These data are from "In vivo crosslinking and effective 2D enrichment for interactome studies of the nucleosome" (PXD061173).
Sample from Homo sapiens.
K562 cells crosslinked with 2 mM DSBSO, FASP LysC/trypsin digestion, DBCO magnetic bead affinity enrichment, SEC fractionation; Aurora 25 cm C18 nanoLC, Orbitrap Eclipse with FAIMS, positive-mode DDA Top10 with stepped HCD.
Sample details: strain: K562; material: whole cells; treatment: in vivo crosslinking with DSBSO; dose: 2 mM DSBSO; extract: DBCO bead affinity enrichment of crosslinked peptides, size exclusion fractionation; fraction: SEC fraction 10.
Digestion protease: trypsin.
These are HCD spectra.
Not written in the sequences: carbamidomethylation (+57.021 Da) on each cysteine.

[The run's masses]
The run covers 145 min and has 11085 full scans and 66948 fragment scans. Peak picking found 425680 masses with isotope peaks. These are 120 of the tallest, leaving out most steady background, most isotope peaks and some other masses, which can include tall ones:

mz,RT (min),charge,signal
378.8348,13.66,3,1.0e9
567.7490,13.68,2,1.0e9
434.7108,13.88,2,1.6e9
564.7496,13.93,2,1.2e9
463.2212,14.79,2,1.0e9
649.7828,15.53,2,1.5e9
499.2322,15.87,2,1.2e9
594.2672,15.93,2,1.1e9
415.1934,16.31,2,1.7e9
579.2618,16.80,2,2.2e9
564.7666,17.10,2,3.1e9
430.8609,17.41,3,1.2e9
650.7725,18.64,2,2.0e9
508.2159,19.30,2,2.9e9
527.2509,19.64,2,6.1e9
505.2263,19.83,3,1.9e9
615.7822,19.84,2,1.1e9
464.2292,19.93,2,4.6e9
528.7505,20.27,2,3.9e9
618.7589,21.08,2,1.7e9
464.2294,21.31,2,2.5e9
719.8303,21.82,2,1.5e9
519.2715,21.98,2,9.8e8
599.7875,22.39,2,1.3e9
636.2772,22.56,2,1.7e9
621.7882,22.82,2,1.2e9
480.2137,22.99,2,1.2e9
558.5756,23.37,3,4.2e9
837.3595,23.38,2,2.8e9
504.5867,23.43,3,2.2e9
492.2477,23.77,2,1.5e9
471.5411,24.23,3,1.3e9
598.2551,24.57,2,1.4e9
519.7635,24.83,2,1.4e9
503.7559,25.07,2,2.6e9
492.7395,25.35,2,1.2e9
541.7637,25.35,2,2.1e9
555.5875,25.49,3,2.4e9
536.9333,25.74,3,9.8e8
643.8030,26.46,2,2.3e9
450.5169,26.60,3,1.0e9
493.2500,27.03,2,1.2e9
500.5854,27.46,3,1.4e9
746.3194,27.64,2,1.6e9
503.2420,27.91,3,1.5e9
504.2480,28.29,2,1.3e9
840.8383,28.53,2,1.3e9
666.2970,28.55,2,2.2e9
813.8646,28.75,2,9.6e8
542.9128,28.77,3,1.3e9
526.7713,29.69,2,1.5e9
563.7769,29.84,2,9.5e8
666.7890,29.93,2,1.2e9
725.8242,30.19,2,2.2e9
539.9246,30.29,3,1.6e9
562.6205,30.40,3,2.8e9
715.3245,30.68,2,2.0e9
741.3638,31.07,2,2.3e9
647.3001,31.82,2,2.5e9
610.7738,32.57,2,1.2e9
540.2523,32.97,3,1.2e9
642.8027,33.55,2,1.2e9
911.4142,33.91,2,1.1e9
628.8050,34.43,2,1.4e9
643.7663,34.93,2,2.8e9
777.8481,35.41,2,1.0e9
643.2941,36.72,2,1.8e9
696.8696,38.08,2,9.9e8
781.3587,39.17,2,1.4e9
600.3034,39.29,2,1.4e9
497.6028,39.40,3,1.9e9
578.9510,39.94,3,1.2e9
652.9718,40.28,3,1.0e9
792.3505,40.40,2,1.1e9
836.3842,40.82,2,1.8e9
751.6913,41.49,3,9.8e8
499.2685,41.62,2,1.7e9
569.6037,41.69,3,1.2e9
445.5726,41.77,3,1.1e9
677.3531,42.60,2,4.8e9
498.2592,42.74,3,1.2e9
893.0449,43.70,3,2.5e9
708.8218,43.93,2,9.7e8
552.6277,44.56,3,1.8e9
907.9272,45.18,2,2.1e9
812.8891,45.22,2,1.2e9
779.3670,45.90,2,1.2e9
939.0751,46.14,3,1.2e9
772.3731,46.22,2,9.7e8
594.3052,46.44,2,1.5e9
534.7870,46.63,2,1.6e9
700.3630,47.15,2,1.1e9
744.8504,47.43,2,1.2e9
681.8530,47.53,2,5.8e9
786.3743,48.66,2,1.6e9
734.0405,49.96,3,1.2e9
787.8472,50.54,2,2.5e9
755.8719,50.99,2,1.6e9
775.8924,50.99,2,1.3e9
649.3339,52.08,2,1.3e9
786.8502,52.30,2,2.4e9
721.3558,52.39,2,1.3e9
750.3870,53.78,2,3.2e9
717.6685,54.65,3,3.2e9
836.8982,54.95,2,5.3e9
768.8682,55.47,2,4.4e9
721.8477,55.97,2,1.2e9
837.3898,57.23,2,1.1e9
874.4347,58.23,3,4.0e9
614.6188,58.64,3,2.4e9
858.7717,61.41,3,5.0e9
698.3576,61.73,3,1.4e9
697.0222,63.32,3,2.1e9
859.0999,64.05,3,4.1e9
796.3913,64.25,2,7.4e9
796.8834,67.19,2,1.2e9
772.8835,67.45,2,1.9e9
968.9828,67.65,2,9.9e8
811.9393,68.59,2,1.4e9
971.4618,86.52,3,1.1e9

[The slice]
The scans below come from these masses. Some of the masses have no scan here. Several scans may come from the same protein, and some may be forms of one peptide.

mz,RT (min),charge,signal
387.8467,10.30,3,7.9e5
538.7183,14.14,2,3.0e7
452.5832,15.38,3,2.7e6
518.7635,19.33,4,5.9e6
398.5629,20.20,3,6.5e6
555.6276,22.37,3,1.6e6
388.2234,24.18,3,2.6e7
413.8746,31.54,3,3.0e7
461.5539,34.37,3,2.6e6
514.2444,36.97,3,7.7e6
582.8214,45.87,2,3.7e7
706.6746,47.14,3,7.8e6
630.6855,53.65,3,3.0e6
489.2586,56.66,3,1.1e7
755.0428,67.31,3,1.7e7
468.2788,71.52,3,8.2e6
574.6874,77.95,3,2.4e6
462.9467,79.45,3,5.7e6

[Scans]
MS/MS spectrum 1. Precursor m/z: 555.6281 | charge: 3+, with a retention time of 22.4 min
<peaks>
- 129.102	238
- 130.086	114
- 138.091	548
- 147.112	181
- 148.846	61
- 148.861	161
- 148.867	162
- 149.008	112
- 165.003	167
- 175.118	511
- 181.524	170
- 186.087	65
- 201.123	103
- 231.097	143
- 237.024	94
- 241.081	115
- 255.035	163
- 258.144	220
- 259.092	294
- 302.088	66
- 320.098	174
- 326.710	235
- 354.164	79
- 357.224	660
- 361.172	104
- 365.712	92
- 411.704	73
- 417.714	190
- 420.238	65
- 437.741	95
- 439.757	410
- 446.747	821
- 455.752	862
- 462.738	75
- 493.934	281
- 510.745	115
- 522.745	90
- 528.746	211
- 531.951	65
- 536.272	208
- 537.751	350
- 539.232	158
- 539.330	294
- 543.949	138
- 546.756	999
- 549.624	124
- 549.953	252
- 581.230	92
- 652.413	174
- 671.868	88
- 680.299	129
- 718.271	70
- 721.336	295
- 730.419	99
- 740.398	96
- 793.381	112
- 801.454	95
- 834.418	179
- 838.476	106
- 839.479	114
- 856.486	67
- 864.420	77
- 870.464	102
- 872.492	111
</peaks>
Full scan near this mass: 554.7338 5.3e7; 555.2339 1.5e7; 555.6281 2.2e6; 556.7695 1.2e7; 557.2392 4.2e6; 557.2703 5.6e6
Peaks accounted for:
  129.102 y1-H2O
  130.086 y1-NH3
  138.091 y2²⁺
  147.112 y1
  186.087 b2
  258.144 y2-NH3
  365.712 y7²⁺
  493.934 y14³⁺
  531.951 y15³⁺
  549.624 parent-H2O³⁺
  549.953 parent-NH3³⁺
  581.230 b5
  671.868 y13²⁺
  680.299 b6
  730.419 y7
  740.398 y14²⁺
  793.381 b7
  801.454 y8
  864.420 b8
  872.492 y9
Possible peptides:
1. ANHEEVLAAGKQAAQK (99%)
Protein: Purine nucleoside phosphorylase (PNP, P00491)

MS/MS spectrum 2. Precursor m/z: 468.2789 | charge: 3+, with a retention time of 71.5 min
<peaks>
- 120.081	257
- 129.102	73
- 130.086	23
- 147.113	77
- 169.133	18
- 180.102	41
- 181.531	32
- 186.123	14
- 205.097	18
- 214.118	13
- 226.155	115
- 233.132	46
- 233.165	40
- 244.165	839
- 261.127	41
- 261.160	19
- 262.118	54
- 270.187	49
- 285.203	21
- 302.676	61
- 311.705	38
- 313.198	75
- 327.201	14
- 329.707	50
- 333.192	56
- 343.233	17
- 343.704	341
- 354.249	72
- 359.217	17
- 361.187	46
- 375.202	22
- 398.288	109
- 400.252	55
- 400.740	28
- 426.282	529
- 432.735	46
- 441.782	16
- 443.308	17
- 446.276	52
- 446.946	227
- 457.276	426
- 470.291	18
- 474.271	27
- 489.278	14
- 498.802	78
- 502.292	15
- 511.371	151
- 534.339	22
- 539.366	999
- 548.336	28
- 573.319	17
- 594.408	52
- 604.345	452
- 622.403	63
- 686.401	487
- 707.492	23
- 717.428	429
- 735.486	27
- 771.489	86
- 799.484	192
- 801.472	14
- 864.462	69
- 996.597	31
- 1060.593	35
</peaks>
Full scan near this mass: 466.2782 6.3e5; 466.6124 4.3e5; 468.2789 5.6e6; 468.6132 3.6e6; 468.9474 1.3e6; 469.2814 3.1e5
Peaks accounted for:
  120.081 Imm-F
  129.102 y1-H2O
  130.086 y1-NH3
  147.113 y1
  205.097 internal FG
  214.118 internal GGV
  226.155 y2-H2O
  233.132 internal LM(ox)-CO
  233.165 internal LF-CO
  244.165 y2
  261.127 internal LM(ox)
  261.160 internal LF
  262.118 internal FGG
  270.187 b5²⁺
  285.203 a3
  302.676 y6²⁺
  313.198 b3
  343.233 y3
  343.704 b6²⁺
  359.217 y7²⁺
  361.187 internal FGGV
  375.202 internal LFGG
  398.288 a4
  400.252 y4
  426.282 b4
  432.735 y8²⁺
  446.946 parent-CH4SO³⁺
  457.276 y5
  489.278 y9²⁺
  502.292 b9²⁺
  511.371 a5
  539.366 b5
  604.345 y6
  622.403 b6-CH4SO
  686.401 b6
  717.428 y7
  735.486 b7-CH4SO
  771.489 a7
  799.484 b7
  864.462 y8
  996.597 b10-CH4SO
  1060.593 b10
Possible peptides:
1. RGVLLM(ox)LFGGVPK (99%)
Protein: DNA replication licensing factor MCM6 (MCM6, Q14566)

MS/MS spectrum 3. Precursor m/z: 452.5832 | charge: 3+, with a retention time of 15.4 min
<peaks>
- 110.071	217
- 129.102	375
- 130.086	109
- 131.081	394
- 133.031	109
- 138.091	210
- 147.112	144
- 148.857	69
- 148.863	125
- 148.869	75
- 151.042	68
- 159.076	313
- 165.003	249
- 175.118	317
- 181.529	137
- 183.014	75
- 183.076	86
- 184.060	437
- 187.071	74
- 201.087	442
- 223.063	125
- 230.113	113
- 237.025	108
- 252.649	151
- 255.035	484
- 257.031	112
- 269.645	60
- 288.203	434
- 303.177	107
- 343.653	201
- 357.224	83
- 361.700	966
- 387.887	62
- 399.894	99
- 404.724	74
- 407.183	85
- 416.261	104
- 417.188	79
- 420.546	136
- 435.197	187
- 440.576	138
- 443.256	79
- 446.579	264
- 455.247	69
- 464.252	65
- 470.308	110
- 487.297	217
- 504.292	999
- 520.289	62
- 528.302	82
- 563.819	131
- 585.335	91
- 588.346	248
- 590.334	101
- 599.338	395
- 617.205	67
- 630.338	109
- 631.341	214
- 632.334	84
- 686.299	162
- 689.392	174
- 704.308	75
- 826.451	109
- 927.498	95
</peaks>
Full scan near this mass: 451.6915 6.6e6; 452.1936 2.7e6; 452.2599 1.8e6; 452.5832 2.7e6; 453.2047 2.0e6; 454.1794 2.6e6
Peaks accounted for:
  110.071 Imm-H
  131.081 a2
  159.076 b2
  175.118 y1
  230.113 b3
  303.177 y3
  399.894 y12³⁺
  404.724 y8-H2O²⁺
  416.261 y4
  446.579 parent-H2O³⁺
  455.247 y9-H2O²⁺
  464.252 y9²⁺
  487.297 y5
  528.302 y10²⁺
  563.819 y11²⁺
  588.346 y6
  590.334 y12-H2O²⁺
  599.338 y12²⁺
  689.392 y7
  826.451 y8
  927.498 y9
Possible peptides:
1. SAAAKTHTTALAGR (99%)
Protein: Serine/arginine repetitive matrix protein 2 (SRRM2, Q9UQ35)

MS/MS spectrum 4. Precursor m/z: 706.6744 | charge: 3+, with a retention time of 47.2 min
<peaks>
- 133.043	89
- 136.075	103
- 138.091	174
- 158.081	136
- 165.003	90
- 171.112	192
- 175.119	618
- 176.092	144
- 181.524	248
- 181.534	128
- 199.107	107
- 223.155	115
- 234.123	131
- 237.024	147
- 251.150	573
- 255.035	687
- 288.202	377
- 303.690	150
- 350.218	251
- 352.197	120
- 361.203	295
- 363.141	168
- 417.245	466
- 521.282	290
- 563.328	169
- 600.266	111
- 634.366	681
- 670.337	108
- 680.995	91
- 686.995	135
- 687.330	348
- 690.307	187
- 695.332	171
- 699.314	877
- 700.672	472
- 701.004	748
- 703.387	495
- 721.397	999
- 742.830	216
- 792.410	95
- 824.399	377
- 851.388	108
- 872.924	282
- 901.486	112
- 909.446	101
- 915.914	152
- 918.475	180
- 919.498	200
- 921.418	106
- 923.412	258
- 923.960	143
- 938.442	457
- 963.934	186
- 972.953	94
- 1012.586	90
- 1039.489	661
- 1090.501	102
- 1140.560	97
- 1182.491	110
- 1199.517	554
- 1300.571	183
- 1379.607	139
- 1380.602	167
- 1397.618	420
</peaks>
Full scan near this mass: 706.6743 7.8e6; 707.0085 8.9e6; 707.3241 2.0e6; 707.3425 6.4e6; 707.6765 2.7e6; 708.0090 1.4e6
Peaks accounted for: none
Possible peptides: none found

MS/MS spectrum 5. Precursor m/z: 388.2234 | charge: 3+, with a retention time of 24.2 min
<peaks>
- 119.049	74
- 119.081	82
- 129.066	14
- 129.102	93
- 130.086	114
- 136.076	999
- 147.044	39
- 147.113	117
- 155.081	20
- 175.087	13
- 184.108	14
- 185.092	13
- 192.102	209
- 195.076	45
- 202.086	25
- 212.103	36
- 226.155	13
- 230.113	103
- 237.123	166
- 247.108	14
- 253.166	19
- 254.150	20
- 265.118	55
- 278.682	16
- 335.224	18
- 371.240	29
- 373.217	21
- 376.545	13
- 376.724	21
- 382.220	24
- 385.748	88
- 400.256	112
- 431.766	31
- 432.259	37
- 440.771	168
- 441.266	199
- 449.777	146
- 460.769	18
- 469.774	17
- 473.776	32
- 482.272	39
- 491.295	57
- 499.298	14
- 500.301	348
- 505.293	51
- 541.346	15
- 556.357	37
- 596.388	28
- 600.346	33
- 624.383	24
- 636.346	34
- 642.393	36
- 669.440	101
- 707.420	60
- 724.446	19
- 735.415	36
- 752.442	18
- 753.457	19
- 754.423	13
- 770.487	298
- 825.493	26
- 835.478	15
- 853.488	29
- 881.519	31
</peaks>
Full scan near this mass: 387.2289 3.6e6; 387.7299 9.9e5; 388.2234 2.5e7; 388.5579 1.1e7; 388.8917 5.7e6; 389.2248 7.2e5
Peaks accounted for:
  129.102 y1-H2O
  130.086 y1-NH3
  136.076 Imm-Y
  147.113 y1
  155.081 internal PG
  212.103 internal TQ-H2O
  230.113 internal TQ
  237.123 a2
  247.108 b2-H2O
  254.150 internal PGV
  265.118 b2
  278.682 y5²⁺
  335.224 y6²⁺
  371.240 internal TLR
  382.220 parent-H2O³⁺
  385.748 y7²⁺
  400.256 y4
  440.771 y8-H2O²⁺
  441.266 y8-NH3²⁺
  449.777 y8²⁺
  491.295 y9-H2O²⁺
  499.298 internal QTLR
  500.301 y9²⁺
  556.357 y5
  669.440 y6
  753.457 y7-NH3
  770.487 y7
  881.519 y8-NH3
Possible peptides:
1. YTQTLRPGVK (99%)
Protein: Non-selective voltage-gated ion channel VDAC2 (VDAC2, P45880) (or a close relative)

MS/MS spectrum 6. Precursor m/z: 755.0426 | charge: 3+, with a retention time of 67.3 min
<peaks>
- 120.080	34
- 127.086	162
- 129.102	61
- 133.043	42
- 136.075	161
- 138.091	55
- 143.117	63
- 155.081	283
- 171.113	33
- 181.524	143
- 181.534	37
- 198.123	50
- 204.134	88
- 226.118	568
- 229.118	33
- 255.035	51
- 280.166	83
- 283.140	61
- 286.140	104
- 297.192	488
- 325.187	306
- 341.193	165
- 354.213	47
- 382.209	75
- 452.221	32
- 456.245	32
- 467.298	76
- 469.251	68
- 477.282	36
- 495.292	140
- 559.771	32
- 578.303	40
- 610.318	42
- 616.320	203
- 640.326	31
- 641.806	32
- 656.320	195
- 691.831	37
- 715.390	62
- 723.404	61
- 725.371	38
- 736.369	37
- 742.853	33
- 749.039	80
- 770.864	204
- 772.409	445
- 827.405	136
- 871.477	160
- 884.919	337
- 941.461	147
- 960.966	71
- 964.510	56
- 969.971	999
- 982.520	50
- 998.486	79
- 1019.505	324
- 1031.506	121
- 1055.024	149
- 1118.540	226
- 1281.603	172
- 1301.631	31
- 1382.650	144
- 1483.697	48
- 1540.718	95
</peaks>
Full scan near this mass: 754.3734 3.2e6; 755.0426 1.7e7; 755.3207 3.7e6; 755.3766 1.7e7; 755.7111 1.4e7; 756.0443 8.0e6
Peaks accounted for:
  120.080 Imm-F
  127.086 a2
  129.102 y1-H2O
  133.043 Imm-C(cam)
  136.075 Imm-Y
  143.117 internal AV-CO
  155.081 b2
  171.113 internal AV
  198.123 a3
  204.134 y2
  226.118 b3
  229.118 internal ID
  286.140 internal GID
  297.192 a4
  325.187 b4
  341.193 y3
  354.213 a5
  382.209 b5
  452.221 y4-NH3
  467.298 a6
  469.251 y4
  477.282 b6-H2O
  495.292 b6
  559.771 y10²⁺
  610.318 b7
  616.320 y5
  691.831 y12²⁺
  715.390 y6
  723.404 b8
  749.039 parent-H2O³⁺
  770.864 y14²⁺
  772.409 y7
  827.405 y15²⁺
  871.477 y8
  884.919 y16²⁺
  941.461 y17²⁺
  960.966 y18-H2O²⁺
  964.510 b11-H2O
  969.971 y18²⁺
  982.520 b11
  1019.505 y19²⁺
  1031.506 y9
  1055.024 y20²⁺
  1118.540 y10
  1281.603 y11
  1382.650 y12
  1483.697 y13
  1540.718 y14
Possible peptides:
1. GPAVGIDLGTTYSCVGVFQHGK (99%)
Protein: Heat shock cognate 71 kDa protein (HSPA8, P11142)

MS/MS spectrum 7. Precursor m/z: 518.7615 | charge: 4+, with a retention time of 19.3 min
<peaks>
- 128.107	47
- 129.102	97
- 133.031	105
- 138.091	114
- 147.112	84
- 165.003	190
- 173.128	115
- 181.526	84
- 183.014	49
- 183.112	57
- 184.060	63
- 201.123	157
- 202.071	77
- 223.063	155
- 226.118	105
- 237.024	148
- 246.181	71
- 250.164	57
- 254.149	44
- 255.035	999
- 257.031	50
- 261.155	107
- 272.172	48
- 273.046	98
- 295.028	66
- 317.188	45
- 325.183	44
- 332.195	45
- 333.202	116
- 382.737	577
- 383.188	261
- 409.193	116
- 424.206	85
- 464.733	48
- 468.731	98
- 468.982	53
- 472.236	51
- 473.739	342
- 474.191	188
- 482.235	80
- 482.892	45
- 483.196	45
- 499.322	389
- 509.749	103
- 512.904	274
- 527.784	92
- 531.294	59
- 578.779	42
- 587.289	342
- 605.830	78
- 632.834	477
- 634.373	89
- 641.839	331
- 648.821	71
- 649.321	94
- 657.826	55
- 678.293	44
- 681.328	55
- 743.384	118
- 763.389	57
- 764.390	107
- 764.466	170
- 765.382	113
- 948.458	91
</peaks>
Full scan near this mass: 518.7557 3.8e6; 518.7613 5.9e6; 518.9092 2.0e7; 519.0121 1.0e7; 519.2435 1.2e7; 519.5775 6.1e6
Peaks accounted for: none
Possible peptides: unknown

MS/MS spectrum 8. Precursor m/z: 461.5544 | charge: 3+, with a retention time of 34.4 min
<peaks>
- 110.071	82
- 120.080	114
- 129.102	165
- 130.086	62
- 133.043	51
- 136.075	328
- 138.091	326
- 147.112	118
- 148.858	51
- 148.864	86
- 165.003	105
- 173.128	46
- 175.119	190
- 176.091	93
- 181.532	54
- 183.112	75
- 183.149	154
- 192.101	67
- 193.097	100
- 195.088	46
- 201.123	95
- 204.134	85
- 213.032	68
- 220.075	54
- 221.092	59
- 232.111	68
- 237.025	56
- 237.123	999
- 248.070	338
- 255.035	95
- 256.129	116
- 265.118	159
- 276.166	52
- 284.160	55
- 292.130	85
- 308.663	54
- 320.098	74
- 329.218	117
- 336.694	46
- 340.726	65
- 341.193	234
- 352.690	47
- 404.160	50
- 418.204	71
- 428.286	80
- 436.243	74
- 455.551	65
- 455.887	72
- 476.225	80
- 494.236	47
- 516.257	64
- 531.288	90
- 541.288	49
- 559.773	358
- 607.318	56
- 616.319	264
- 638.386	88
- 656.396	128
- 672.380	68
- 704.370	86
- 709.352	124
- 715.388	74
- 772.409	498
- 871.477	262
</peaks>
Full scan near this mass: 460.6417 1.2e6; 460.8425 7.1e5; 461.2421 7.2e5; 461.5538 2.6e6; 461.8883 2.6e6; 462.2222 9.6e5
Relative to scan 6, the neutral mass is about 880.46 Da lighter. Shared peaks include scan 6's y2, y3, y5, y6, y7, y8 and y10²⁺.
Peaks accounted for:
  110.071 Imm-H
  120.080 Imm-F
  129.102 y1-H2O
  130.086 y1-NH3
  133.043 Imm-C(cam)
  136.075 Imm-Y
  147.112 y1
  195.088 internal HG
  204.134 y2
  220.075 internal SC-CO
  237.123 a2
  248.070 internal SC
  265.118 b2
  308.663 y5²⁺
  341.193 y3
  404.160 internal SCVG
  436.243 y8²⁺
  455.551 parent-H2O³⁺
  455.887 parent-H2O³⁺ 13C
  516.257 y9²⁺
  559.773 y10²⁺
  616.319 y5
  715.388 y6
  772.409 y7
  871.477 y8
Possible peptides:
1. TYSCVGVFQHGK (99%)
Protein: Heat shock cognate 71 kDa protein (HSPA8, P11142) (or a close relative)

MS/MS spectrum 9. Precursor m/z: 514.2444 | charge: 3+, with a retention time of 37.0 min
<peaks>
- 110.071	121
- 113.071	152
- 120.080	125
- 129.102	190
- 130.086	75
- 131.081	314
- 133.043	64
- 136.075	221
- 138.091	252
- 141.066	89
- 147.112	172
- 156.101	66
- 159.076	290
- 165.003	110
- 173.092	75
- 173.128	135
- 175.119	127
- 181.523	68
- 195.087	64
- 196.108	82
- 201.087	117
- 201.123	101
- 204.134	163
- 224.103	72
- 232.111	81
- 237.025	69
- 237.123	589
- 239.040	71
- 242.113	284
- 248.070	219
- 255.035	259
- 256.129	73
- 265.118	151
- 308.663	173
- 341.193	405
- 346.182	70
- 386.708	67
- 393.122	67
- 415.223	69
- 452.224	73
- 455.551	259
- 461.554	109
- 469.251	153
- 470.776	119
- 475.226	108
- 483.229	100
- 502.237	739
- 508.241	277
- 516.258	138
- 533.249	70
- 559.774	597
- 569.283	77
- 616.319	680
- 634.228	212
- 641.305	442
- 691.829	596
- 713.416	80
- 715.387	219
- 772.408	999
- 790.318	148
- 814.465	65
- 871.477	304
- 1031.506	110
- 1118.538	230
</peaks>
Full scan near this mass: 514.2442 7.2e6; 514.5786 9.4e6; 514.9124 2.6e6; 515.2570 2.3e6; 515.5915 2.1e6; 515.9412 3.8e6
Compared with scan 8, this peptide measures about 158.07 Da heavier. The peaks in common include that scan's y3, y5, y5²⁺, y6, y7, y8, y9²⁺ and y10²⁺.
Peaks accounted for:
  110.071 Imm-H
  120.080 Imm-F
  129.102 y1-H2O
  130.086 y1-NH3
  131.081 a2
  133.043 Imm-C(cam)
  136.075 Imm-Y
  141.066 b2-H2O
  147.112 y1
  159.076 b2
  195.087 internal HG
  204.134 y2
  237.123 internal TY-CO
  242.113 b3-H2O
  248.070 internal SC
  265.118 internal TY
  308.663 y5²⁺
  341.193 y3
  386.708 y7²⁺
  452.224 y4-NH3
  461.554 y12³⁺
  469.251 y4
  508.241 parent-H2O³⁺
  516.258 y9²⁺
  559.774 y10²⁺
  616.319 y5
  641.305 y11²⁺
  691.829 y12²⁺
  715.387 y6
  772.408 y7
  871.477 y8
  1031.506 y9
  1118.538 y10
Possible peptides:
1. GTTYSCVGVFQHGK (99%)
Protein: Heat shock cognate 71 kDa protein (HSPA8, P11142) (or a close relative)

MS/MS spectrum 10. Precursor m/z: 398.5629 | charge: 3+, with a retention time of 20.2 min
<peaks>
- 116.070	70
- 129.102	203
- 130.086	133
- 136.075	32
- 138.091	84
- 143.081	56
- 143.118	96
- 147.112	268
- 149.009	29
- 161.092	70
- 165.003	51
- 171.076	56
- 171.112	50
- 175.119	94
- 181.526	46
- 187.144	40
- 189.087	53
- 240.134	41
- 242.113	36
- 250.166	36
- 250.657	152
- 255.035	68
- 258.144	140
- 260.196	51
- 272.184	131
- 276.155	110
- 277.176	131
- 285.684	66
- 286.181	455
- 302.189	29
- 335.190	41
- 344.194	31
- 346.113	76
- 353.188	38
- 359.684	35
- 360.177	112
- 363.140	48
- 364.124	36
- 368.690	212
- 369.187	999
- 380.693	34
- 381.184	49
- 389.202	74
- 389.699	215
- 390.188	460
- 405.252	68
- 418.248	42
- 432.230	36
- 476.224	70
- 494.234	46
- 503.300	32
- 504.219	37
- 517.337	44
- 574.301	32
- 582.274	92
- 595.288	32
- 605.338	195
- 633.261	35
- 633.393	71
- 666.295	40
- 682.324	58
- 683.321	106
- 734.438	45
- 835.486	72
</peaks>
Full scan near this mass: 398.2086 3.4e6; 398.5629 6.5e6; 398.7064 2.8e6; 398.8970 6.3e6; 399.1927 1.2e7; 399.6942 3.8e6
Peaks accounted for:
  129.102 y1-H2O
  130.086 y1-NH3
  147.112 y1
  161.092 a2
  171.076 b2-H2O
  189.087 b2
  242.113 b3-H2O
  260.196 y2
  418.248 y8²⁺
  503.300 y10²⁺
  633.393 y6
  734.438 y7
  835.486 y8
Possible peptides:
1. STAVTTSSAKIK (90%)
Protein: RNA-binding protein Raly (RALY, Q9UKM9)

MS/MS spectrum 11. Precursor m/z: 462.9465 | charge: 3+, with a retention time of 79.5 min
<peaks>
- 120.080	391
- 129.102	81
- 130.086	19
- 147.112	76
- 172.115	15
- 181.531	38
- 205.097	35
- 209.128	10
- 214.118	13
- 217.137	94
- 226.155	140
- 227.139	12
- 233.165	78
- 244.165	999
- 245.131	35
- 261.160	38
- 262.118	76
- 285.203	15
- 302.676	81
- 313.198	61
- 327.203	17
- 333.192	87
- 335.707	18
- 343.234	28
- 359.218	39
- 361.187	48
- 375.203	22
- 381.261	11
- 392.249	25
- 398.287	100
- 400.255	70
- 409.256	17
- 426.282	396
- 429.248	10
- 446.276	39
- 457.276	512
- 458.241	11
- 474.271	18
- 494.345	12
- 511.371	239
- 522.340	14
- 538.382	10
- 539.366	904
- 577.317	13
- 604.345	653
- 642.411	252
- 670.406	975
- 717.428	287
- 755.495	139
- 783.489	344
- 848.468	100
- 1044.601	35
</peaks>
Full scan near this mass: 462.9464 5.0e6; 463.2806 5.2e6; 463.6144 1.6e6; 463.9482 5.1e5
Relative to scan 2, the neutral mass is about 16.00 Da lighter. The peaks in common include that scan's y2, y3, y4, y5, y6, y6²⁺, y7 and y7²⁺. Moved by the same mass, divided by the ion's charge: scan 2's b6 to 670.406, b6²⁺ to 335.707, b7 to 783.489, b10 to 1044.601, y8 to 848.468.
Peaks accounted for:
  120.080 Imm-F
  129.102 y1-H2O
  130.086 y1-NH3
  147.112 y1
  205.097 internal FG
  214.118 internal GGV
  217.137 internal LM-CO
  226.155 y2-H2O
  227.139 y2-NH3
  233.165 internal LF-CO
  244.165 y2
  245.131 internal LM
  261.160 internal LF
  262.118 internal FGG
  285.203 a3
  302.676 y6²⁺
  313.198 b3
  335.707 b6²⁺
  343.234 y3
  359.218 y7²⁺
  361.187 internal FGGV
  375.203 internal LFGG
  392.249 b7²⁺
  398.287 a4
  400.255 y4
  409.256 b4-NH3
  426.282 b4
  457.276 y5
  511.371 a5
  522.340 b5-NH3
  539.366 b5
  604.345 y6
  642.411 a6
  670.406 b6
  717.428 y7
  755.495 a7
  783.489 b7
  848.468 y8
  1044.601 b10
Possible peptides:
1. RGVLLMLFGGVPK (99%)
Protein: DNA replication licensing factor MCM6 (MCM6, Q14566)

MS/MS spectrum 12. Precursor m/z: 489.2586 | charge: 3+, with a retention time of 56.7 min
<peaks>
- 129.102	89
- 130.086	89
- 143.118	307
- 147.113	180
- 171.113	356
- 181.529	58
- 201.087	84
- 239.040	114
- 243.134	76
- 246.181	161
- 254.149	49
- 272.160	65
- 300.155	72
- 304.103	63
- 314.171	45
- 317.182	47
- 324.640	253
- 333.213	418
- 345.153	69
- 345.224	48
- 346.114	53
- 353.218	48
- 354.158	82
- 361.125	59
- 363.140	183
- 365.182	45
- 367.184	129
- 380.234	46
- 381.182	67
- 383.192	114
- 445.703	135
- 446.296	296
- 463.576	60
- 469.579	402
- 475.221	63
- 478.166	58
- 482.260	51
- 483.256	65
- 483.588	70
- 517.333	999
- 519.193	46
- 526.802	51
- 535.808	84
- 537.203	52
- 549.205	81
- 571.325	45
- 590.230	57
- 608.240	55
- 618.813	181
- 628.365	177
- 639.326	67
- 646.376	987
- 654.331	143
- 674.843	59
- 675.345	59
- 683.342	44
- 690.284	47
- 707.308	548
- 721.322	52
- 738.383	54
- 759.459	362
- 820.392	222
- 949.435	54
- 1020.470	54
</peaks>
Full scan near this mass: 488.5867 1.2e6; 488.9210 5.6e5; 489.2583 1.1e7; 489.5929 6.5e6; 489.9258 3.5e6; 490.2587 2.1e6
Peaks accounted for:
  129.102 y1-H2O
  130.086 y1-NH3
  143.118 internal IG-CO
  147.113 y1
  171.113 internal IG
  201.087 internal EA
  243.134 internal IE
  254.149 b3-H3PO4
  314.171 internal AIE
  333.213 y3
  380.234 y7²⁺
  446.296 y4
  483.256 parent-H2O³⁺
  483.588 parent-NH3³⁺
  517.333 y5
  628.365 y6-H2O
  646.376 y6
  690.284 b7-NH3
  707.308 b7
  759.459 y7
  820.392 b8
  949.435 b9
  1020.470 b10
Possible peptides:
1. T(ph)IGGINAIEALVSK (60%)
2. T(ph)IGGINIAEALVSK (15%)
3. something else (25%)
Two adjacent residues could be the other way round.

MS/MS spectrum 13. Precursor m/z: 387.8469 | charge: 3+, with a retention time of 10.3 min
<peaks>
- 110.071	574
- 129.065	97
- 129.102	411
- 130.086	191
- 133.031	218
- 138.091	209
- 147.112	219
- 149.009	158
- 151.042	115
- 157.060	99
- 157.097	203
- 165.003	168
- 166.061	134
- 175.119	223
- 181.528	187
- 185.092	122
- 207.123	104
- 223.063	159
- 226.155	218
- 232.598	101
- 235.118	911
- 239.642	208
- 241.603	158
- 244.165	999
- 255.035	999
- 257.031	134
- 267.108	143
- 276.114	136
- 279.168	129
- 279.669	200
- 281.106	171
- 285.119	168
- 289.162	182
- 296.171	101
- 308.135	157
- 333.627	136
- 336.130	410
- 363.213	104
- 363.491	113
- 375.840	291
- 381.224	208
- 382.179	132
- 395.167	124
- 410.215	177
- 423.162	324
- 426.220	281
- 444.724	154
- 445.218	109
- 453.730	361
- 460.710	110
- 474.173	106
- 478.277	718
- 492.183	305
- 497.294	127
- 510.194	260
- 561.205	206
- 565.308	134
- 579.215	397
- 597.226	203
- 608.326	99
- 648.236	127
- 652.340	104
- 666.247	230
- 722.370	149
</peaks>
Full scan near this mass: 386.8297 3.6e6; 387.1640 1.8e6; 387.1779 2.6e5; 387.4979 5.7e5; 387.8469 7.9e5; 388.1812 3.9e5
Peaks accounted for:
  110.071 Imm-H
  129.102 y1-H2O
  130.086 y1-NH3
  147.112 y1
  226.155 y2-H2O
  239.642 y4²⁺
  244.165 y2
  308.135 a3
  333.627 b7-H2O²⁺
  336.130 b3
  363.213 y3-H2O
  381.224 y3
  395.167 a4
  423.162 b4
  478.277 y4
  492.183 b5-H2O
  510.194 b5
  565.308 y5
  579.215 b6-H2O
  597.226 b6
  652.340 y6
  666.247 b7-H2O
Possible peptides:
1. (pyro)-QSHSSSSPHPK (99%)
Protein: Serine/arginine repetitive matrix protein 2 (SRRM2, Q9UQ35)

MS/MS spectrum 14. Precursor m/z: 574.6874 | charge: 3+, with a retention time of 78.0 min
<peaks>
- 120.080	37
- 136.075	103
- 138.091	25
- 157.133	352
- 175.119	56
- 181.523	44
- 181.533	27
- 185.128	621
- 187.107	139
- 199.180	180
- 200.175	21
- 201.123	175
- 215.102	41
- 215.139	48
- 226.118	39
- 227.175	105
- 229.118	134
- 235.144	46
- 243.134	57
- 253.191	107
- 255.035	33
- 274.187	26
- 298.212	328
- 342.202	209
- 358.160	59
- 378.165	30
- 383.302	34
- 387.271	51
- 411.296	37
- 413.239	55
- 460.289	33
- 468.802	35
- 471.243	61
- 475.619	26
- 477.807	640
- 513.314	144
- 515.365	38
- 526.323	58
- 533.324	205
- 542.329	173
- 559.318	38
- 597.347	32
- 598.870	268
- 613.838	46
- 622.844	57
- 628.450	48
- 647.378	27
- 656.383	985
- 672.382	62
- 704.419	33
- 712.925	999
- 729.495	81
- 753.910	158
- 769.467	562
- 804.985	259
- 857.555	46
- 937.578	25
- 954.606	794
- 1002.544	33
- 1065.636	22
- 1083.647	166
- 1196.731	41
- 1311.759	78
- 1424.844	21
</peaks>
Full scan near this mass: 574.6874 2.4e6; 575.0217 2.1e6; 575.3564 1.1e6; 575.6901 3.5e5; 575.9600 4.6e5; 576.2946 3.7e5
Peaks accounted for:
  157.133 a2
  175.119 y1
  185.128 b2
  199.180 internal IL-CO
  201.123 internal LD-CO
  215.139 internal TL
  226.118 internal PQ
  227.175 internal IL
  229.118 internal LD
  243.134 internal IE
  274.187 y2
  298.212 b3
  342.202 internal ILD
  358.160 internal DIE
  383.302 a4
  387.271 y3
  411.296 b4
  413.239 internal AILD
  468.802 y8-H2O²⁺
  471.243 internal LDIE
  475.619 y12³⁺
  477.807 y8²⁺
  513.314 y13³⁺
  515.365 y4
  526.323 b5
  533.324 y9-H2O²⁺
  542.329 y9²⁺
  598.870 y10²⁺
  628.450 y5
  647.378 y11-H2O²⁺
  656.383 y11²⁺
  704.419 y12-NH3²⁺
  712.925 y12²⁺
  729.495 y6
  769.467 y13²⁺
  804.985 y14²⁺
  857.555 y7
  937.578 y8-NH3
  954.606 y8
  1065.636 y9-H2O
  1083.647 y9
  1196.731 y10
  1311.759 y11
  1424.844 y12
Possible peptides:
1. IAILDIEPQTLKIVR (99%)
Protein: 55 kDa erythrocyte membrane protein (MPP1, Q00013)

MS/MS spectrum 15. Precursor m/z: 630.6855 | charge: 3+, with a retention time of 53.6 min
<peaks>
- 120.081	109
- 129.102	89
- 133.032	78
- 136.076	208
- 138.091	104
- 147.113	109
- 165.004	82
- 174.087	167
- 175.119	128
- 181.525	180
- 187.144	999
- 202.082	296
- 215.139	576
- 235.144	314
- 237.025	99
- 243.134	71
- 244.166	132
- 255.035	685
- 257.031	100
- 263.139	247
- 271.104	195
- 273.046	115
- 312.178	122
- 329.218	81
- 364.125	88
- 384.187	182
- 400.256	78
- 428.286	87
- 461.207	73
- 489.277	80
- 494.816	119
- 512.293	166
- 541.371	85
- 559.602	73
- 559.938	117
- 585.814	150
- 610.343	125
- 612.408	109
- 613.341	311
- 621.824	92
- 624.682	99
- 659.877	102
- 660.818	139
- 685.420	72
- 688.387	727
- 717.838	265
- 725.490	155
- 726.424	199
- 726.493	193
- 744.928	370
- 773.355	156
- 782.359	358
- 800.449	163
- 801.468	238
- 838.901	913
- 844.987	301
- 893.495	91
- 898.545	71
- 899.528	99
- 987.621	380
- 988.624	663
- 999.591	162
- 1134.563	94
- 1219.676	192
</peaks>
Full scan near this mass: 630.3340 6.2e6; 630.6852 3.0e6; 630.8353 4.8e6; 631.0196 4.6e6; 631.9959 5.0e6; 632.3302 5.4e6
Peaks accounted for:
  129.102 y1-H2O
  136.076 Imm-Y
  147.113 y1
  174.087 a2
  202.082 b2
  271.104 b3-H2O
  384.187 b4-H2O
  400.256 y4
  610.343 y11²⁺
  624.682 parent-H2O³⁺
  659.877 y12²⁺
  688.387 y13²⁺
  744.928 y14²⁺
  801.468 y15²⁺
  844.987 y16²⁺
  898.545 y8
  999.591 y9
  1219.676 y11
Possible peptides:
1. NSSLIGVGYTQTLRPGVK (99%)
Protein: Non-selective voltage-gated ion channel VDAC2 (VDAC2, P45880)

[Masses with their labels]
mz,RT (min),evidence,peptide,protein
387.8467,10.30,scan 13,(pyro)-QSHSSSSPHPK,SRRM2
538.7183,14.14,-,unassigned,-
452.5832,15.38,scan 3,SAAAKTHTTALAGR,SRRM2
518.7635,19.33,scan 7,unassigned,-
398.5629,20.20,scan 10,STAVTTSSAKIK,RALY
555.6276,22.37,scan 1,ANHEEVLAAGKQAAQK,PNP
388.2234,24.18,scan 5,YTQTLRPGVK,VDAC2 (or a close relative)
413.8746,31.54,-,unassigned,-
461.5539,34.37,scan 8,TYSCVGVFQHGK,HSPA8 (or a close relative)
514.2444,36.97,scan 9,GTTYSCVGVFQHGK,HSPA8 (or a close relative)
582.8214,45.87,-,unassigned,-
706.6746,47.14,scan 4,unassigned,-
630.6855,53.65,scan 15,NSSLIGVGYTQTLRPGVK,VDAC2
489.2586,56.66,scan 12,T(ph)IGGINAIEALVSK (uncertain),-
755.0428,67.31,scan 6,GPAVGIDLGTTYSCVGVFQHGK,HSPA8
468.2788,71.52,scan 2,RGVLLM(ox)LFGGVPK,MCM6
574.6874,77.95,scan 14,IAILDIEPQTLKIVR,MPP1
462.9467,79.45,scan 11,RGVLLMLFGGVPK,MCM6

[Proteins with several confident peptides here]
- Scans 3 and 13: 2 peptides of Serine/arginine repetitive matrix protein 2 (SRRM2, Q9UQ35). These scans cover residues 281-294 and 833-843 of its 2752 residues.
- Scans 5 and 15: 2 peptides of Non-selective voltage-gated ion channel VDAC2 (VDAC2, P45880). These scans cover residues 250-267 of its 294 residues. 1 of the peptides could also come from a close relative.
- Scans 6, 8 and 9: 3 peptides of Heat shock cognate 71 kDa protein (HSPA8, P11142). These scans cover residues 4-25 of its 646 residues. 2 of the peptides could also come from a close relative.